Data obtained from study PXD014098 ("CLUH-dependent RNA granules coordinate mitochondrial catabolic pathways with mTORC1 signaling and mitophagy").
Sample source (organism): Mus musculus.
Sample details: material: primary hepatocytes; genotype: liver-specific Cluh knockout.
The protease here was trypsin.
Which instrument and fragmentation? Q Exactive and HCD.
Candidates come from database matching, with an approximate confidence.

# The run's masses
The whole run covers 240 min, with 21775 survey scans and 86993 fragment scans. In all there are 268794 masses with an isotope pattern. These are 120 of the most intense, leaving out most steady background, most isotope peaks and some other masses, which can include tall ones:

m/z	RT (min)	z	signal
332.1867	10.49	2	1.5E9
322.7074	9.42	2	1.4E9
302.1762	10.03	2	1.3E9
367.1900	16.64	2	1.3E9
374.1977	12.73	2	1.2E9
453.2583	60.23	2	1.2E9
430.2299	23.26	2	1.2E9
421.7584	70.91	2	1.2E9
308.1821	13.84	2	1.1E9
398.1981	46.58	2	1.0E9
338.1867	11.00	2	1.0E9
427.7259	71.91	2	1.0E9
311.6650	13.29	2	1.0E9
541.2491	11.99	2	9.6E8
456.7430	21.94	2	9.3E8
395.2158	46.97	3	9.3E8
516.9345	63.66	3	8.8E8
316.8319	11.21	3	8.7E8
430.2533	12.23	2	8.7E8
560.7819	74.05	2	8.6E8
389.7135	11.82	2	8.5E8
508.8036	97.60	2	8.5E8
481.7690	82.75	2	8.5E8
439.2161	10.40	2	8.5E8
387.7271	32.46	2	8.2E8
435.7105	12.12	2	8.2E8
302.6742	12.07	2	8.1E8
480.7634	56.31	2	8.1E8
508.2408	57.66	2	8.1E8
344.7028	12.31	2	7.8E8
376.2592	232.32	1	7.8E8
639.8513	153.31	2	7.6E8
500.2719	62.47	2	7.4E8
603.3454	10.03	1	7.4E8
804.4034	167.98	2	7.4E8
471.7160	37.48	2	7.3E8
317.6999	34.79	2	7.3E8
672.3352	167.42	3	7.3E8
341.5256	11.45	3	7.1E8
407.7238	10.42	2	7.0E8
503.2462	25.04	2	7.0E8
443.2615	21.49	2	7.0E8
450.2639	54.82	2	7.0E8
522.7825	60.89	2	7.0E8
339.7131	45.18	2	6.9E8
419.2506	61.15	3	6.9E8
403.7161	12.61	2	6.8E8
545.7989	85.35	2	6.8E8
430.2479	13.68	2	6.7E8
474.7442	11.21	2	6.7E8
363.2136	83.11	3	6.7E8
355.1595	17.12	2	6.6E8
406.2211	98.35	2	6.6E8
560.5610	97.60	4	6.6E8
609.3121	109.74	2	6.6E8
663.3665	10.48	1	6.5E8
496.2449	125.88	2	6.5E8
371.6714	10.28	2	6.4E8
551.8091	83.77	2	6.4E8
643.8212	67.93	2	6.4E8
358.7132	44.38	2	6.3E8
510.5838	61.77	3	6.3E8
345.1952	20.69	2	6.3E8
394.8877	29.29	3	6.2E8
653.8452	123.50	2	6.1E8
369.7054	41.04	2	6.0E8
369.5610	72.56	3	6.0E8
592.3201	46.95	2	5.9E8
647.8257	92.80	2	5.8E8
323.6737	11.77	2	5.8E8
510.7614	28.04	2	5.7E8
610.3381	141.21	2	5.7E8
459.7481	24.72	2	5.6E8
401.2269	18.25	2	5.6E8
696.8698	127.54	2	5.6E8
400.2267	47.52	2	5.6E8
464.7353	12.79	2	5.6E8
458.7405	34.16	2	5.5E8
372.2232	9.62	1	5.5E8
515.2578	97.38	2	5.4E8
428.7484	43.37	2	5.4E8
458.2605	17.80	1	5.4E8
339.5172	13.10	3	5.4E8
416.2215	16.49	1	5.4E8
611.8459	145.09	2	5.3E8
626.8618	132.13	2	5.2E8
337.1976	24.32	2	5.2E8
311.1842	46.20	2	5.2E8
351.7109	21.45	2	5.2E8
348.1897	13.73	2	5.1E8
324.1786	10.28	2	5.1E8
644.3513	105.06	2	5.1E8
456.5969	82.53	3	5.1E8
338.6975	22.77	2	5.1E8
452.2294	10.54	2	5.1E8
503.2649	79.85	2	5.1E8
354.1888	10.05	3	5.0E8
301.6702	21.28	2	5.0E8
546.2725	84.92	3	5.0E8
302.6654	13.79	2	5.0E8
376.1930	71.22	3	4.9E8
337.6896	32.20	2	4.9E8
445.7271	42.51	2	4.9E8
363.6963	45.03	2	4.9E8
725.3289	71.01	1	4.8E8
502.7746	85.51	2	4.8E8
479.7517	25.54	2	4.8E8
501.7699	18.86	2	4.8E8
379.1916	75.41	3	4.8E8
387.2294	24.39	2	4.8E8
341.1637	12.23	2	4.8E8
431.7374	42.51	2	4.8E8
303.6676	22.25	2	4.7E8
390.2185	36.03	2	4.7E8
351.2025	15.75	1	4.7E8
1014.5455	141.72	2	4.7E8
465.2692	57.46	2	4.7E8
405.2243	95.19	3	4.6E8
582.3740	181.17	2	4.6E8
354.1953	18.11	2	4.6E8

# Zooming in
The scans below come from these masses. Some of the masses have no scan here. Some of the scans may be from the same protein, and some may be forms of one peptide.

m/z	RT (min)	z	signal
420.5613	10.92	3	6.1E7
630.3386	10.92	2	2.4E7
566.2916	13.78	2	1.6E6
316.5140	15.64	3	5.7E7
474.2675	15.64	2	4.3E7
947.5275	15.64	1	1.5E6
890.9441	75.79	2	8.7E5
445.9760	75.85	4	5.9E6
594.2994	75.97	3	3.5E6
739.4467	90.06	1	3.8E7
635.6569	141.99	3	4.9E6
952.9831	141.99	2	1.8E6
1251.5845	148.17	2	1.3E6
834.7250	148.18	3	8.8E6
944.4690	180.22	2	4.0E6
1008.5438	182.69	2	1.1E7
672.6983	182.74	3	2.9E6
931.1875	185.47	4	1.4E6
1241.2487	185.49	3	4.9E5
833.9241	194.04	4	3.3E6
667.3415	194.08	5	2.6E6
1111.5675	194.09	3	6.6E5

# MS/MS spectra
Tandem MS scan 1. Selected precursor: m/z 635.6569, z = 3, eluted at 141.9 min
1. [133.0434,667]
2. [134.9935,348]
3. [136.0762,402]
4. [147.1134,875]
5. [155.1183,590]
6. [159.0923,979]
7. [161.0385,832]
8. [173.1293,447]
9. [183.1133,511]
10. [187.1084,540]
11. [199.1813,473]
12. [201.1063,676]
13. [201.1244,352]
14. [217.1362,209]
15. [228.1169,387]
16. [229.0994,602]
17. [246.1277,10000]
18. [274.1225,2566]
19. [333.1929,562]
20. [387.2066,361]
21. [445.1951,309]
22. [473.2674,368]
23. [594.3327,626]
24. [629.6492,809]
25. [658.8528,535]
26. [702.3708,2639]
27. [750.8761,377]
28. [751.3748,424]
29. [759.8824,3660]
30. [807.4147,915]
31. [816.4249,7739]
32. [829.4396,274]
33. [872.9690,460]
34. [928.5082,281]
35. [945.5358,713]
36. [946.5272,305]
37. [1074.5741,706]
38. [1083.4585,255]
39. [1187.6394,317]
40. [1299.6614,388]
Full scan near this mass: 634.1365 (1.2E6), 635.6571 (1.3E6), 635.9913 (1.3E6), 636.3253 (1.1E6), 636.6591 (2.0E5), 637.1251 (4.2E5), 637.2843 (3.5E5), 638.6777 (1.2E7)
Peaks accounted for: [(147.11, "y1"), (333.19, "y2"), (945.54, "y9"), (473.27, "y9(2+)"), (1074.57, "y10"), (594.33, "y11(2+)"), (658.85, "y12(2+)"), (702.37, "y13(2+)"), (759.88, "y14(2+)"), (816.42, "y15(2+)"), (872.97, "y16(2+)"), (274.12, "b2"), (387.21, "b3"), (928.51, "y9-NH3"), (1299.66, "y12-NH3"), (750.88, "y14-H2O(2+)"), (751.37, "y14-NH3(2+)"), (807.41, "y15-H2O(2+)"), (133.04, "a1"), (246.13, "a2"), (629.65, "precursor-H2O(3+)"), (445.20, "int. LDSE"), (159.09, "W immonium")]
Candidates:
- C[+57.0215]ILDSELEGIRGAGTWK - 99%
Protein: 2-amino-3-ketobutyrate coenzyme A ligase, mitochondrial (Gcat, O88986)

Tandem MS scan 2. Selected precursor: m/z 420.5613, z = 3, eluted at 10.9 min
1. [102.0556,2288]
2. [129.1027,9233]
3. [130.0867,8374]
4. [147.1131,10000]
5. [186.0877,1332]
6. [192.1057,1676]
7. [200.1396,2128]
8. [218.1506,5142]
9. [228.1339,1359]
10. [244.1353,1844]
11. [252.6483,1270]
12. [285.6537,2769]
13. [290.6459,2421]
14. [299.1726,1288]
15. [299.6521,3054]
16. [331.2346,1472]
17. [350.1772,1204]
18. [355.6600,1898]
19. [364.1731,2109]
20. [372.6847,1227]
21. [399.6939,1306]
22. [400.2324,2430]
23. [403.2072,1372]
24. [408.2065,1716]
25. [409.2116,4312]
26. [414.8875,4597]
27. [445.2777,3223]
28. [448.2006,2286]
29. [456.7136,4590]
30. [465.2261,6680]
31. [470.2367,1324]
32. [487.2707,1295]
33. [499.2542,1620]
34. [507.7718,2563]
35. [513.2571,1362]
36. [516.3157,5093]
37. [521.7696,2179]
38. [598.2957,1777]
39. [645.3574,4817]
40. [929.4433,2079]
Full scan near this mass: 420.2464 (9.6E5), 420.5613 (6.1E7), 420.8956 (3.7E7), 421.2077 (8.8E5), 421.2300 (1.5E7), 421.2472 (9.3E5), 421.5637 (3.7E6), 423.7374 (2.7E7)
Peaks accounted for: [(147.11, "y1"), (218.15, "y2"), (331.23, "y3"), (445.28, "y4"), (516.32, "y5"), (645.36, "y6"), (400.23, "b3"), (244.14, "b4(2+)"), (372.68, "b6(2+)"), (408.21, "b7(2+)"), (929.44, "b8"), (465.23, "b8(2+)"), (521.77, "b9(2+)"), (129.10, "y1-H2O"), (130.09, "y1-NH3"), (200.14, "y2-H2O"), (192.11, "b3-NH3(2+)"), (470.24, "b4-NH3"), (598.30, "b5-NH3"), (299.65, "b5-NH3(2+)"), (364.17, "b6-NH3(2+)"), (399.69, "b7-NH3(2+)"), (456.71, "b8-NH3(2+)"), (513.26, "b9-NH3(2+)"), (414.89, "precursor-NH3(3+)"), (186.09, "int. AN"), (228.13, "int. NL"), (299.17, "int. ANL"), (102.06, "E immonium")]
Candidates:
- KRDSQEANLAK - 99%
Protein: Emopamil-binding protein-like (Ebpl, Q9D0P0)

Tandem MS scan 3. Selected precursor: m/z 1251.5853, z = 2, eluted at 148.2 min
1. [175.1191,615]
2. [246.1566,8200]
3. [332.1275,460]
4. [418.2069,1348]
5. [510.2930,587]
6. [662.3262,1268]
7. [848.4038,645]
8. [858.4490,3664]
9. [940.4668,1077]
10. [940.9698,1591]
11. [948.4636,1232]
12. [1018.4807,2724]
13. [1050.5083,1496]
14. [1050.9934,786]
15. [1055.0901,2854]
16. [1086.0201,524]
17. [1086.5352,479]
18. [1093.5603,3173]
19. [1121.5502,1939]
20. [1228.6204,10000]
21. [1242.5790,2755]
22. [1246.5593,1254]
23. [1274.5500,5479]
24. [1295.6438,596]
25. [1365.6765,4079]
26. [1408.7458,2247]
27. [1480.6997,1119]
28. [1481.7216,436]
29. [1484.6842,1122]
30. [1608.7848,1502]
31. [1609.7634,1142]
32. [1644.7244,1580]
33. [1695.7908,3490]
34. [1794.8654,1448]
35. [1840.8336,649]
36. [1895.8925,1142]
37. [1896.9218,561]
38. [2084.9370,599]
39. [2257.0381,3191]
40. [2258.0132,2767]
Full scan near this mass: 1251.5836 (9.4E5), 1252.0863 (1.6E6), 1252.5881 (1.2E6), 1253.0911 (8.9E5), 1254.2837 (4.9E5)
Peaks accounted for: [(175.12, "y1"), (246.16, "y2"), (418.21, "y4"), (662.33, "y6"), (858.45, "y8"), (1018.48, "y9"), (1228.62, "y11"), (1365.68, "y12"), (1480.70, "y13"), (1608.78, "y15"), (1695.79, "y16"), (848.40, "y16(2+)"), (1794.87, "y17"), (1895.89, "y18"), (948.46, "y18(2+)"), (1050.51, "y20(2+)"), (1086.02, "y21(2+)"), (1121.55, "y22(2+)"), (332.13, "b3"), (1274.55, "b13"), (1484.68, "b15"), (1644.72, "b16"), (1840.83, "b18"), (2084.94, "b20"), (2257.04, "b22"), (1246.56, "a13"), (1242.58, "precursor-H2O(2+)")]
Candidates:
- MEAAGFTVSGADHPIC[+57.0215]PVMLGDAR - 99%
Protein: 2-amino-3-ketobutyrate coenzyme A ligase, mitochondrial (Gcat, O88986)

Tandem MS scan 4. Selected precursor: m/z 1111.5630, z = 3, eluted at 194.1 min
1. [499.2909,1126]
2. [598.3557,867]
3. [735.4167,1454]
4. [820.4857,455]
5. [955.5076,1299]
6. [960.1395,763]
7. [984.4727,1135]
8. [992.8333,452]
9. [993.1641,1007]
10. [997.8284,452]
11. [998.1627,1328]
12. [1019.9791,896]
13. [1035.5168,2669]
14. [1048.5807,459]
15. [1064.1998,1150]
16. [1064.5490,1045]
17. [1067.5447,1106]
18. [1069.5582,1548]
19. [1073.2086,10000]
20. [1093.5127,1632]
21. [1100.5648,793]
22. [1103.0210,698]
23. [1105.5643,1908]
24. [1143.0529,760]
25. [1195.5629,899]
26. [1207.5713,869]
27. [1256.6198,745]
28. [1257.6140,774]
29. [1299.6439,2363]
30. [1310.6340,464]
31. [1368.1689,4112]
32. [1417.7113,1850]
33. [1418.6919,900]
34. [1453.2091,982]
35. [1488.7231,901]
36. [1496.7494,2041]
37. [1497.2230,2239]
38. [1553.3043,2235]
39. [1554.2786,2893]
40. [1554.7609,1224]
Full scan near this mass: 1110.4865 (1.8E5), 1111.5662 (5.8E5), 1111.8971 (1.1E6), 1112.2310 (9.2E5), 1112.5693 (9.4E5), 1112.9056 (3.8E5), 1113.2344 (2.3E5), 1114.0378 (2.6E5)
Peaks accounted for: [(820.49, "y8"), (1048.58, "y10"), (955.51, "y17(2+)"), (1069.56, "y19(2+)"), (1299.64, "y23(2+)"), (1368.17, "y24(2+)"), (1417.71, "y25(2+)"), (1453.21, "y26(2+)"), (1496.75, "y27(2+)"), (998.16, "y27(3+)"), (1553.30, "y28(2+)"), (499.29, "b5"), (598.36, "b6"), (735.42, "b7"), (1195.56, "b11"), (984.47, "b17(2+)"), (1019.98, "b18(2+)"), (1093.51, "b19(2+)"), (1143.05, "b20(2+)"), (1207.57, "b21(2+)"), (1488.72, "b26(2+)"), (1105.56, "precursor-H2O(3+)")]
Candidates:
- VQISAVHSEEDIDRC[+57.0215]VEAFVEVGRLHGALP - 99%
Protein: 2-amino-3-ketobutyrate coenzyme A ligase, mitochondrial (Gcat, O88986)

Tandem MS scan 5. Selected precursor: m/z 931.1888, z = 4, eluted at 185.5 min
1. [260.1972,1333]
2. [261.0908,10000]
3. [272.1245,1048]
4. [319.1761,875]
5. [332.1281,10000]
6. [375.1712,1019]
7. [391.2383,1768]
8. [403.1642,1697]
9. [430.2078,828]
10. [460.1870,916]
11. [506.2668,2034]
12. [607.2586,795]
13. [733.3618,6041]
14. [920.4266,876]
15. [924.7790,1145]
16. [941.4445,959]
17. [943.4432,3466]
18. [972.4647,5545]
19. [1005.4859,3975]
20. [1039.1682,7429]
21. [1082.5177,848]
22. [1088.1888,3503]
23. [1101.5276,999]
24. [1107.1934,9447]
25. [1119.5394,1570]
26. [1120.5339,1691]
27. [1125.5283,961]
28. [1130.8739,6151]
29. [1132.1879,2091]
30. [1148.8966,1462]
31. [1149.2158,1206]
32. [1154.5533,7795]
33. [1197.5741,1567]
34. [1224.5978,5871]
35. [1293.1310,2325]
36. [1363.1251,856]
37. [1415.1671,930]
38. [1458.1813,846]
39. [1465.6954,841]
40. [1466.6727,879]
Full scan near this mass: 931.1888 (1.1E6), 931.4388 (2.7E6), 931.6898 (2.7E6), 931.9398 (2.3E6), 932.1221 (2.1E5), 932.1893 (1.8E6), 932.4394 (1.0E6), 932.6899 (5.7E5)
Peaks accounted for: [(260.20, "y2"), (391.24, "y3"), (506.27, "y4"), (733.36, "y13(2+)"), (941.44, "y17(2+)"), (1119.54, "y20(2+)"), (1224.60, "y22(2+)"), (1293.13, "y23(2+)"), (943.44, "y26(3+)"), (1458.18, "y27(2+)"), (972.46, "y27(3+)"), (1005.49, "y28(3+)"), (1039.17, "y29(3+)"), (1088.19, "y30(3+)"), (1107.19, "y31(3+)"), (1130.87, "y32(3+)"), (1154.55, "y33(3+)"), (1197.57, "y34(3+)"), (261.09, "b2"), (332.13, "b3"), (403.16, "b4"), (460.19, "b5"), (607.26, "b6"), (1466.67, "b15-H2O"), (375.17, "a4"), (272.12, "int. EAA")]
Candidates:
- MEAAGFTVSGADHPIC[+57.0215]PVMLGDARLSSQMADDMLK - 99%
Protein: 2-amino-3-ketobutyrate coenzyme A ligase, mitochondrial (Gcat, O88986)

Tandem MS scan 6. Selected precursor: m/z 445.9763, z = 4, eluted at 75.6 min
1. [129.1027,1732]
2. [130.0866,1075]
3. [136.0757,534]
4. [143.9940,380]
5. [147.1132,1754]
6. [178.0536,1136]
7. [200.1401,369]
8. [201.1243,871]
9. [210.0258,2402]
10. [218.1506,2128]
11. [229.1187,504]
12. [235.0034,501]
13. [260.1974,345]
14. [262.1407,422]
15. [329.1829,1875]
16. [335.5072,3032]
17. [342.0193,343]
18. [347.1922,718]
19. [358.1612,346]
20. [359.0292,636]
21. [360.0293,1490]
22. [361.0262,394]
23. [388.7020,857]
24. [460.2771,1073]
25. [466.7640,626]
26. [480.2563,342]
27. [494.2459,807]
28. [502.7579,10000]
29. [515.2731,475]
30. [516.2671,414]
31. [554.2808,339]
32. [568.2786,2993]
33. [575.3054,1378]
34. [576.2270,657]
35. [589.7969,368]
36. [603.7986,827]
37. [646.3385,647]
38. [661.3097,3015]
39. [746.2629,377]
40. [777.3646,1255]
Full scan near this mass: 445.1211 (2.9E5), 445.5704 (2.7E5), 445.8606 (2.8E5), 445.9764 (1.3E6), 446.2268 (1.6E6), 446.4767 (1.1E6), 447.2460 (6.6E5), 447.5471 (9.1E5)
Peaks accounted for: [(147.11, "y1"), (218.15, "y2"), (347.19, "y3"), (460.28, "y4"), (575.31, "y5"), (646.34, "y6"), (388.70, "b5(2+)"), (502.76, "b7(2+)"), (335.51, "b7(3+)"), (568.28, "b8(2+)"), (603.80, "b9(2+)"), (661.31, "b10(2+)"), (129.10, "y1-H2O"), (130.09, "y1-NH3"), (200.14, "y2-H2O"), (201.12, "y2-NH3"), (329.18, "y3-H2O"), (494.25, "b7-NH3(2+)"), (229.12, "int. LD"), (358.16, "int. DLE"), (136.08, "Y immonium")]
Candidates:
- YRYRHLDMADLEAK - 99%
Protein: 2-amino-3-ketobutyrate coenzyme A ligase, mitochondrial (Gcat, O88986)

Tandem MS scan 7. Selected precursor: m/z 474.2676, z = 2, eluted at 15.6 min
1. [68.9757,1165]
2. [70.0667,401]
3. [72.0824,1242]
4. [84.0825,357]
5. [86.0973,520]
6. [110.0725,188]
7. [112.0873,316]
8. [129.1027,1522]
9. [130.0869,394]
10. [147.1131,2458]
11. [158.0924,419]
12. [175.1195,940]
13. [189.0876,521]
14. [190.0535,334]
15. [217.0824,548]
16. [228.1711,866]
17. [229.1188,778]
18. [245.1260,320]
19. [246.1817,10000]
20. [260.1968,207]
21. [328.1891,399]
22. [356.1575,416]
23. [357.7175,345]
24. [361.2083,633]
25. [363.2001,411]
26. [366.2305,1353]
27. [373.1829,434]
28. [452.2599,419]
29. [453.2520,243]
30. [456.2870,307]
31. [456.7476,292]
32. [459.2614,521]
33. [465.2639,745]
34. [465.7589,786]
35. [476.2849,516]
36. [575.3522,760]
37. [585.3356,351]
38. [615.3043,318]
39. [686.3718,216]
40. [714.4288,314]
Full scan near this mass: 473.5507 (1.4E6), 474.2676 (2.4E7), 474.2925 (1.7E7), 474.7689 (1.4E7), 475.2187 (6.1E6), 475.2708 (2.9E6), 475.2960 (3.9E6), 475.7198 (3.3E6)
Peaks accounted for: [(175.12, "y1"), (363.20, "y3"), (476.28, "y4"), (575.35, "y5"), (366.23, "y6(2+)"), (217.08, "b2"), (373.18, "b3"), (585.34, "b5"), (158.09, "y1-NH3"), (245.13, "y2-NH3"), (459.26, "y4-NH3"), (714.43, "y6-NH3"), (357.72, "y6-NH3(2+)"), (356.16, "b3-NH3"), (189.09, "a2"), (465.26, "precursor-H2O(2+)"), (465.76, "precursor-NH3(2+)"), (72.08, "V immonium"), (86.10, "L/I immonium"), (112.09, "R-NH3 immonium")]
Candidates:
- SERVITSR - 99%
Protein: 2-amino-3-ketobutyrate coenzyme A ligase, mitochondrial (Gcat, O88986)

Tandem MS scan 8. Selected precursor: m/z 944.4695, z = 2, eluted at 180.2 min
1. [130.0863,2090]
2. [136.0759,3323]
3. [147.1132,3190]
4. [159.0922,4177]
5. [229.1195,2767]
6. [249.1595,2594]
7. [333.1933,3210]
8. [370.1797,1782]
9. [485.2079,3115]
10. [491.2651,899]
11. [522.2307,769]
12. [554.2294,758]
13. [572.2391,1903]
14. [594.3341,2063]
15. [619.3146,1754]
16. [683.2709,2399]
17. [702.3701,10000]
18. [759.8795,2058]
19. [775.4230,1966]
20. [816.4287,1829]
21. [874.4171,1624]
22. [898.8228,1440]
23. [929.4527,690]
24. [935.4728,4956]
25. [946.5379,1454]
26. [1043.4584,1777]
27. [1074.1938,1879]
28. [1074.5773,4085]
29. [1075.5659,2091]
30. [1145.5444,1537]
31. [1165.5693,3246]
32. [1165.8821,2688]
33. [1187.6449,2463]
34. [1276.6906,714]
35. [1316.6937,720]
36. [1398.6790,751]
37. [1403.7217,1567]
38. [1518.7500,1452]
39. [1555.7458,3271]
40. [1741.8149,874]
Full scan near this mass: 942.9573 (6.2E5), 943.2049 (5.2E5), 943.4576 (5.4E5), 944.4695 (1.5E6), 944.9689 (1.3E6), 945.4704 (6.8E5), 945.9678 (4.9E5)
Against scan 1, this peptide measures about 17.02 Da lighter. Recurring here: that scan's y1, y2, y10, y11(2+), y13(2+), y14(2+) and y15(2+). Moved by the same mass: that scan's b3 to 370.18.
Peaks accounted for: [(147.11, "y1"), (333.19, "y2"), (491.27, "y4"), (619.31, "y6"), (775.42, "y7"), (1074.58, "y10"), (1187.64, "y11"), (594.33, "y11(2+)"), (1316.69, "y12"), (1403.72, "y13"), (702.37, "y13(2+)"), (1518.75, "y14"), (759.88, "y14(2+)"), (816.43, "y15(2+)"), (370.18, "b3"), (485.21, "b4"), (572.24, "b5"), (1555.75, "b15"), (1741.81, "b16"), (130.09, "y1-NH3"), (554.23, "b5-H2O"), (683.27, "b6-H2O"), (935.47, "precursor-H2O(2+)"), (229.12, "int. LD"), (159.09, "W immonium")]
Candidates:
- C[+39.9949]ILDSELEGIRGAGTWK - 75%
Protein: 2-amino-3-ketobutyrate coenzyme A ligase, mitochondrial (Gcat, O88986), if the peptide is right

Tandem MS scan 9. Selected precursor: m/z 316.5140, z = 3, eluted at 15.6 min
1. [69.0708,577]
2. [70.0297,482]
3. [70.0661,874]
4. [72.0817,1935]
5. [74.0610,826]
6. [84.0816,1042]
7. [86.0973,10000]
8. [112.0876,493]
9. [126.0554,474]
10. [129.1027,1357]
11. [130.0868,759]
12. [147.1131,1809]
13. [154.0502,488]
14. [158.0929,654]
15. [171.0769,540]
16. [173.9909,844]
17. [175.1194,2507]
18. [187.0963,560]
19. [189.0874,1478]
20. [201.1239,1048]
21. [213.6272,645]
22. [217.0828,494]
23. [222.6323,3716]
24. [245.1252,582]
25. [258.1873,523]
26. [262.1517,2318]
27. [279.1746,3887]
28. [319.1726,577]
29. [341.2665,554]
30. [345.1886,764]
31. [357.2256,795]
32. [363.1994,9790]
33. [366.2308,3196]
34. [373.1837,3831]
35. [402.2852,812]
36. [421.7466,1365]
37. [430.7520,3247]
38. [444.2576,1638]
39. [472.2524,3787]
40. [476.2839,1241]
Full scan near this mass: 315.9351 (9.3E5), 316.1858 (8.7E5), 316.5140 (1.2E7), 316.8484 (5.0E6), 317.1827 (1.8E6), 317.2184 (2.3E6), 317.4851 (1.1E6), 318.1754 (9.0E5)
Same neutral mass as scan 7, at another charge and at about the same time. Shared peaks include scan 7's b2, b3, y1, y3, y4 and y6(2+).
Peaks accounted for: [(175.12, "y1"), (262.15, "y2"), (363.20, "y3"), (476.28, "y4"), (366.23, "y6(2+)"), (430.75, "y7(2+)"), (217.08, "b2"), (373.18, "b3"), (187.10, "b3(2+)"), (472.25, "b4"), (158.09, "y1-NH3"), (245.13, "y2-NH3"), (279.17, "y5-H2O(2+)"), (357.23, "y6-H2O(2+)"), (421.75, "y7-H2O(2+)"), (189.09, "a2"), (345.19, "a3"), (444.26, "a4"), (72.08, "V immonium"), (74.06, "T immonium"), (86.10, "L/I immonium"), (112.09, "R-NH3 immonium")]
Candidates:
- SERVITSR - 99%
Protein: 2-amino-3-ketobutyrate coenzyme A ligase, mitochondrial (Gcat, O88986)

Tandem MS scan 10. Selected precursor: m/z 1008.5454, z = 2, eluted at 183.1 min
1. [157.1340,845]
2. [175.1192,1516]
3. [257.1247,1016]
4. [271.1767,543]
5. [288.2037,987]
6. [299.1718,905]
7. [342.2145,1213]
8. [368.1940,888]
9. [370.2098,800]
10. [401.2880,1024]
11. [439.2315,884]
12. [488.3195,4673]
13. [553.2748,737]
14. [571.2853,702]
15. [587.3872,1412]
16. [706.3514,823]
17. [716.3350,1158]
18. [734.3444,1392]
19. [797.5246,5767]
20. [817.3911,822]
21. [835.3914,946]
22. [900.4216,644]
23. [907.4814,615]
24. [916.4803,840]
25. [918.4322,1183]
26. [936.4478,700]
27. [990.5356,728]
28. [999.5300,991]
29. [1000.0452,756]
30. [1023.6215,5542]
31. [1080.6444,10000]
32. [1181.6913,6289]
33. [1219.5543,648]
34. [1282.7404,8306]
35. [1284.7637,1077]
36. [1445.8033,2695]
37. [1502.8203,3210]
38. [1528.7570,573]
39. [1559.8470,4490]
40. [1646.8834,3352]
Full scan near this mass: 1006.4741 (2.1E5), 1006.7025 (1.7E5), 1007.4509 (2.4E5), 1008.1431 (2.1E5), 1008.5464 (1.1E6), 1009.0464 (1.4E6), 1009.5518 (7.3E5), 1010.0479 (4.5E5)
Peaks accounted for: [(175.12, "y1"), (288.20, "y2"), (401.29, "y3"), (488.32, "y4"), (587.39, "y5"), (797.52, "y7"), (1023.62, "y9"), (1080.64, "y10"), (1181.69, "y11"), (1282.74, "y12"), (1445.80, "y13"), (1502.82, "y14"), (1559.85, "y15"), (1646.88, "y16"), (916.48, "y19(2+)"), (299.17, "b4"), (370.21, "b5"), (571.29, "b8"), (734.34, "b9"), (835.39, "b10"), (936.45, "b11"), (1219.55, "b14"), (1528.76, "b17"), (271.18, "y2-NH3"), (907.48, "y19-H2O(2+)"), (439.23, "b6-H2O"), (553.27, "b8-H2O"), (716.34, "b9-H2O"), (817.39, "b10-H2O"), (918.43, "b11-H2O"), (157.13, "a2"), (342.21, "a5"), (706.35, "a9"), (999.53, "precursor-H2O(2+)")]
Candidates:
- ALGGASGGYTTGPEPLVSLLR - 99%
Protein: 2-amino-3-ketobutyrate coenzyme A ligase, mitochondrial (Gcat, O88986)

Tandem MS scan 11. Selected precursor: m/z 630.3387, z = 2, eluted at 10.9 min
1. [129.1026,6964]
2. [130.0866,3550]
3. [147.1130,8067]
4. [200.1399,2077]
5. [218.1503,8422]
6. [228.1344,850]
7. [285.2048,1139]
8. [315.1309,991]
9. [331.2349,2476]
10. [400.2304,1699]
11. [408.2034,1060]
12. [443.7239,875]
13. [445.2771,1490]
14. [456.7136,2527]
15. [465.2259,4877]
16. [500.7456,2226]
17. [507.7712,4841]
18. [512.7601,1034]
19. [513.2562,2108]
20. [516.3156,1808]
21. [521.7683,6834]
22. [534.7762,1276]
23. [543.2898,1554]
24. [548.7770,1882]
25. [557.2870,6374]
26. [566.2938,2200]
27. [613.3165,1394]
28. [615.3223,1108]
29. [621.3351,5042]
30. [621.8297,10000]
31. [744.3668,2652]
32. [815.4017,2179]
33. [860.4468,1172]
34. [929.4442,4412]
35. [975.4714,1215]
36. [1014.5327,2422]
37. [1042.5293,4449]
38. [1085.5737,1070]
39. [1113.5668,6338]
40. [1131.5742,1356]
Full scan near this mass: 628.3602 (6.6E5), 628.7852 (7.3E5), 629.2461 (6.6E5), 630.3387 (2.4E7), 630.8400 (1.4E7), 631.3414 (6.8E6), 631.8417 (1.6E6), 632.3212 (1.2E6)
The same neutral mass as scan 2, in a different charge state and at about the same time. Shared peaks include scan 2's b8, b8(2+), b9(2+), y1, y2, y3, y4 and y5.
Peaks accounted for: [(147.11, "y1"), (218.15, "y2"), (331.23, "y3"), (445.28, "y4"), (516.32, "y5"), (860.45, "y8"), (975.47, "y9"), (1131.57, "y10"), (566.29, "y10(2+)"), (285.20, "b2"), (400.23, "b3"), (615.32, "b5"), (744.37, "b6"), (815.40, "b7"), (408.20, "b7(2+)"), (929.44, "b8"), (465.23, "b8(2+)"), (1042.53, "b9"), (521.77, "b9(2+)"), (1113.57, "b10"), (557.29, "b10(2+)"), (129.10, "y1-H2O"), (130.09, "y1-NH3"), (200.14, "y2-H2O"), (456.71, "b8-NH3(2+)"), (512.76, "b9-H2O(2+)"), (513.26, "b9-NH3(2+)"), (548.78, "b10-NH3(2+)"), (1014.53, "a9"), (1085.57, "a10"), (621.34, "precursor-H2O(2+)"), (621.83, "precursor-NH3(2+)"), (228.13, "int. NL"), (315.13, "int. EAN")]
Candidates:
- KRDSQEANLAK - 99%
Protein: Emopamil-binding protein-like (Ebpl, Q9D0P0)

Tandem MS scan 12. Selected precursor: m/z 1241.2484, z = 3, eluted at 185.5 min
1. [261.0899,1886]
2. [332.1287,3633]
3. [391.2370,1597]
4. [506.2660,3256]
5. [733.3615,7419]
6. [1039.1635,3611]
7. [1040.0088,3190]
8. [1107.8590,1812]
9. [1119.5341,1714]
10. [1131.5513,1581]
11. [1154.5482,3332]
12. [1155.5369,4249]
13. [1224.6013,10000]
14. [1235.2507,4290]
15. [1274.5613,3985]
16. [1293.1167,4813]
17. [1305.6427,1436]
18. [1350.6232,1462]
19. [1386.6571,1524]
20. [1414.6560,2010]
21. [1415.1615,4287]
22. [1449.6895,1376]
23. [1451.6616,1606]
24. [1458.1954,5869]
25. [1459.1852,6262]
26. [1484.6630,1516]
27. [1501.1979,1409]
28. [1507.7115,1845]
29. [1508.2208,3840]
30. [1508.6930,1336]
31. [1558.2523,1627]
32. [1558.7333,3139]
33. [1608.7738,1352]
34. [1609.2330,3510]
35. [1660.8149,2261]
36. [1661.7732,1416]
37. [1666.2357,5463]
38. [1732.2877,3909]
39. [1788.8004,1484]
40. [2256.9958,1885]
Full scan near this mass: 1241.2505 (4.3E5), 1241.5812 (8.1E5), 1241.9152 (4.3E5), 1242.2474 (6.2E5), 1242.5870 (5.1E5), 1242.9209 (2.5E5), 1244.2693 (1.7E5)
The same neutral mass as scan 5, at another charge and at about the same time. The peaks in common include scan 5's y3, y4, y13(2+), y20(2+), y22(2+), y23(2+), y27(2+) and y33(3+).
Peaks accounted for: [(391.24, "y3"), (506.27, "y4"), (733.36, "y13(2+)"), (1119.53, "y20(2+)"), (1224.60, "y22(2+)"), (1293.12, "y23(2+)"), (1350.62, "y24(2+)"), (1414.66, "y26(2+)"), (1458.20, "y27(2+)"), (1507.71, "y28(2+)"), (1558.25, "y29(2+)"), (1154.55, "y33(3+)"), (261.09, "b2"), (332.13, "b3"), (1274.56, "b13"), (1484.66, "b15"), (2257.00, "b22"), (1666.24, "b32(2+)"), (1449.69, "y27-NH3(2+)"), (1155.54, "b23-H2O(2+)"), (1235.25, "precursor-H2O(3+)"), (1415.16, "y26(2+)+i"), (1508.22, "y28(2+)+i")]
Candidates:
- MEAAGFTVSGADHPIC[+57.0215]PVMLGDARLSSQMADDMLK - 90%
Protein: 2-amino-3-ketobutyrate coenzyme A ligase, mitochondrial (Gcat, O88986)

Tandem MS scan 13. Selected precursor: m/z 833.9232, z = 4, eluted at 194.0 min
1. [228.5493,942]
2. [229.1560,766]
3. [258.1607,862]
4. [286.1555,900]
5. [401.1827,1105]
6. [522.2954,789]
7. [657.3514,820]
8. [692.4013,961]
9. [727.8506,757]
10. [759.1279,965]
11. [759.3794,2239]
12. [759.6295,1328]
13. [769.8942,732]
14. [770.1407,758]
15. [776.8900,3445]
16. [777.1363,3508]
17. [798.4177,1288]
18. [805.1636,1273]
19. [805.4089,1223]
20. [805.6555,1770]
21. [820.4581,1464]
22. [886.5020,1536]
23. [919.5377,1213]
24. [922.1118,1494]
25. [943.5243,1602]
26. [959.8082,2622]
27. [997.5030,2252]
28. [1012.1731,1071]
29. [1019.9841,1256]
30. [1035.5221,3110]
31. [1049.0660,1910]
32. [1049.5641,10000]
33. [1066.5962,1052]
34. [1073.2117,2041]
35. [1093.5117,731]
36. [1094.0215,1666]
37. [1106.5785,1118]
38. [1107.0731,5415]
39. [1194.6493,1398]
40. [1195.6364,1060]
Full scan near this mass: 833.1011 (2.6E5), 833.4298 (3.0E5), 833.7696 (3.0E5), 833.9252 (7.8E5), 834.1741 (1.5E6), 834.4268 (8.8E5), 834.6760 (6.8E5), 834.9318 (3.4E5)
Peaks accounted for: [(229.16, "y2"), (919.54, "y9"), (1019.98, "b18(2+)"), (1093.51, "b19(2+)"), (1035.52, "b28(3+)"), (1073.21, "b29(3+)"), (1094.02, "b19(2+)+i")]
Candidates:
- VQISAVHSEEDIDRC[+57.0215]VEAFVEVGRLHGALP - 60%
Protein: 2-amino-3-ketobutyrate coenzyme A ligase, mitochondrial (Gcat, O88986), if the peptide is right

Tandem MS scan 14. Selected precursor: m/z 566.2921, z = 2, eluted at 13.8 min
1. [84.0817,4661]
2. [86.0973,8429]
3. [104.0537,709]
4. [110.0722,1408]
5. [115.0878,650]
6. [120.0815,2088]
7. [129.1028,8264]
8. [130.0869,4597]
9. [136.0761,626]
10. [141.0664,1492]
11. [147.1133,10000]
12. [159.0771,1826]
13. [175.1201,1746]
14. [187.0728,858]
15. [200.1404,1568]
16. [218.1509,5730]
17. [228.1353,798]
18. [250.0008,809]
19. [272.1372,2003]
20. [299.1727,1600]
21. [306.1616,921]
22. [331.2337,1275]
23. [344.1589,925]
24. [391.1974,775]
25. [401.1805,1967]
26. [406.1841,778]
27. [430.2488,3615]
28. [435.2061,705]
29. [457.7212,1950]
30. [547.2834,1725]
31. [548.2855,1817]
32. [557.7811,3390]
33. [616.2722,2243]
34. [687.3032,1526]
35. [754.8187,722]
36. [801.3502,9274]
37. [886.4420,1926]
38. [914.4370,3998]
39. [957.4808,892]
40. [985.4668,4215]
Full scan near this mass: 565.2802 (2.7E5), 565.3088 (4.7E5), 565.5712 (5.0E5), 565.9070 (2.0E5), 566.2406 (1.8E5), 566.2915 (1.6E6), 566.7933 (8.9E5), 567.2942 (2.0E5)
Compared with scan 2, this peptide measures about 128.09 Da lighter. Shared peaks include scan 2's y1, y2 and y3. Shifted by that mass, divided by the ion's charge: that scan's b3 to 272.14 (b2 here), b7(2+) to 344.16 (b6(2+) here), b8 to 801.35 (b7 here), b8(2+) to 401.18 (b7(2+) here), b9(2+) to 457.72 (b8(2+) here).
Peaks accounted for: [(147.11, "y1"), (218.15, "y2"), (331.23, "y3"), (272.14, "b2"), (616.27, "b5"), (687.30, "b6"), (344.16, "b6(2+)"), (801.35, "b7"), (401.18, "b7(2+)"), (914.44, "b8"), (457.72, "b8(2+)"), (985.47, "b9"), (129.10, "y1-H2O"), (130.09, "y1-NH3"), (200.14, "y2-H2O"), (957.48, "y9-H2O"), (886.44, "a8"), (557.78, "precursor-NH3(2+)"), (228.14, "int. NL"), (299.17, "int. ANL"), (84.08, "K-NH3 immonium"), (86.10, "L/I immonium")]
Candidates:
- RDSQEANLAK - 99%
Protein: Emopamil-binding protein-like (Ebpl, Q9D0P0)

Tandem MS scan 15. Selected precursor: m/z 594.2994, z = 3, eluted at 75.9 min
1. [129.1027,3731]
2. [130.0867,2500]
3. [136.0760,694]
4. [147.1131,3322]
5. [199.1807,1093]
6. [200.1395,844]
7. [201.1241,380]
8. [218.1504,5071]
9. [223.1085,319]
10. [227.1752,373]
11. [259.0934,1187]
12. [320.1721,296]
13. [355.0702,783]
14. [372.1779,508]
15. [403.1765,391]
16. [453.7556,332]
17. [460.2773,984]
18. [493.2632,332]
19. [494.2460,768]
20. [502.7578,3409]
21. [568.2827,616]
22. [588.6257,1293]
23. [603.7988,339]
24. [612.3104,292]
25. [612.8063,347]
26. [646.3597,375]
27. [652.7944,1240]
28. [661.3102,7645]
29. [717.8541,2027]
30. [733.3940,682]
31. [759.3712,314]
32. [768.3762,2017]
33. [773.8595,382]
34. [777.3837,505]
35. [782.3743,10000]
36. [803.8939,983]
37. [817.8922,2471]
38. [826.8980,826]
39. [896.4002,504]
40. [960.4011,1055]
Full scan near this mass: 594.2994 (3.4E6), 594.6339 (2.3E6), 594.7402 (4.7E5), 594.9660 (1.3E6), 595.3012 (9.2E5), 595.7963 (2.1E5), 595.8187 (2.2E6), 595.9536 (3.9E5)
Same neutral mass as scan 6, in a different charge state and at about the same time. Shared peaks include that scan's b7(2+), b8(2+), b9(2+), b10(2+), y1, y2 and y4.
Peaks accounted for: [(147.11, "y1"), (218.15, "y2"), (460.28, "y4"), (777.38, "y7"), (320.17, "b2"), (502.76, "b7(2+)"), (568.28, "b8(2+)"), (603.80, "b9(2+)"), (661.31, "b10(2+)"), (717.85, "b11(2+)"), (782.37, "b12(2+)"), (817.89, "b13(2+)"), (129.10, "y1-H2O"), (130.09, "y1-NH3"), (200.14, "y2-H2O"), (201.12, "y2-NH3"), (759.37, "b5-NH3"), (494.25, "b7-NH3(2+)"), (652.79, "b10-NH3(2+)"), (773.86, "b12-NH3(2+)"), (588.63, "precursor-NH3(3+)"), (136.08, "Y immonium")]
Candidates:
- YRYRHLDMADLEAK - 99%
Protein: 2-amino-3-ketobutyrate coenzyme A ligase, mitochondrial (Gcat, O88986)

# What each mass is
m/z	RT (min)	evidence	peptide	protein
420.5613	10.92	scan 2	KRDSQEANLAK	Ebpl
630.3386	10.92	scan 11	KRDSQEANLAK	Ebpl
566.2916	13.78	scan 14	RDSQEANLAK	Ebpl
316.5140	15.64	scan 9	SERVITSR	Gcat
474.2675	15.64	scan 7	SERVITSR	Gcat
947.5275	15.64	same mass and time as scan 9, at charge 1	SERVITSR	Gcat
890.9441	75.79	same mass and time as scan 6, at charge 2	YRYRHLDMADLEAK	Gcat
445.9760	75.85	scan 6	YRYRHLDMADLEAK	Gcat
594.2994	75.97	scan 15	YRYRHLDMADLEAK	Gcat
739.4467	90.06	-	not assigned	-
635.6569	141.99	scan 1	C[+57.0215]ILDSELEGIRGAGTWK	Gcat
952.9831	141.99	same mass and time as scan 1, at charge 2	C[+57.0215]ILDSELEGIRGAGTWK	Gcat
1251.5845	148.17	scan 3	MEAAGFTVSGADHPIC[+57.0215]PVMLGDAR	Gcat
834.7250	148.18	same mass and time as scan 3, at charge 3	MEAAGFTVSGADHPIC[+57.0215]PVMLGDAR	Gcat
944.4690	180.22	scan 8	C[+39.9949]ILDSELEGIRGAGTWK (uncertain)	Gcat, if the peptide is right
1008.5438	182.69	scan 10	ALGGASGGYTTGPEPLVSLLR	Gcat
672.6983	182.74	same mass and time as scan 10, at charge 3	ALGGASGGYTTGPEPLVSLLR	Gcat
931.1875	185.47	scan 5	MEAAGFTVSGADHPIC[+57.0215]PVMLGDARLSSQMADDMLK	Gcat
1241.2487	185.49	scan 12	MEAAGFTVSGADHPIC[+57.0215]PVMLGDARLSSQMADDMLK	Gcat
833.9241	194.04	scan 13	VQISAVHSEEDIDRC[+57.0215]VEAFVEVGRLHGALP (uncertain)	Gcat, if the peptide is right
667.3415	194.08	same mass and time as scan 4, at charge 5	VQISAVHSEEDIDRC[+57.0215]VEAFVEVGRLHGALP	Gcat
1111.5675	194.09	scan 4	VQISAVHSEEDIDRC[+57.0215]VEAFVEVGRLHGALP	Gcat

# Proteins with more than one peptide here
- Scans 1, 3, 4, 5, 6, 7, 9, 10, 12 and 15: 7 peptides of 2-amino-3-ketobutyrate coenzyme A ligase, mitochondrial (Gcat, O88986). These scans cover residues 26-50, 171-184, 263-283, 331-365 and 387-416 of its 416 residues. Scans 8 and 13 may belong here too.
- Scans 2, 11 and 14: 2 peptides of Emopamil-binding protein-like (Ebpl, Q9D0P0). These scans cover residues 193-203 of its 206 residues.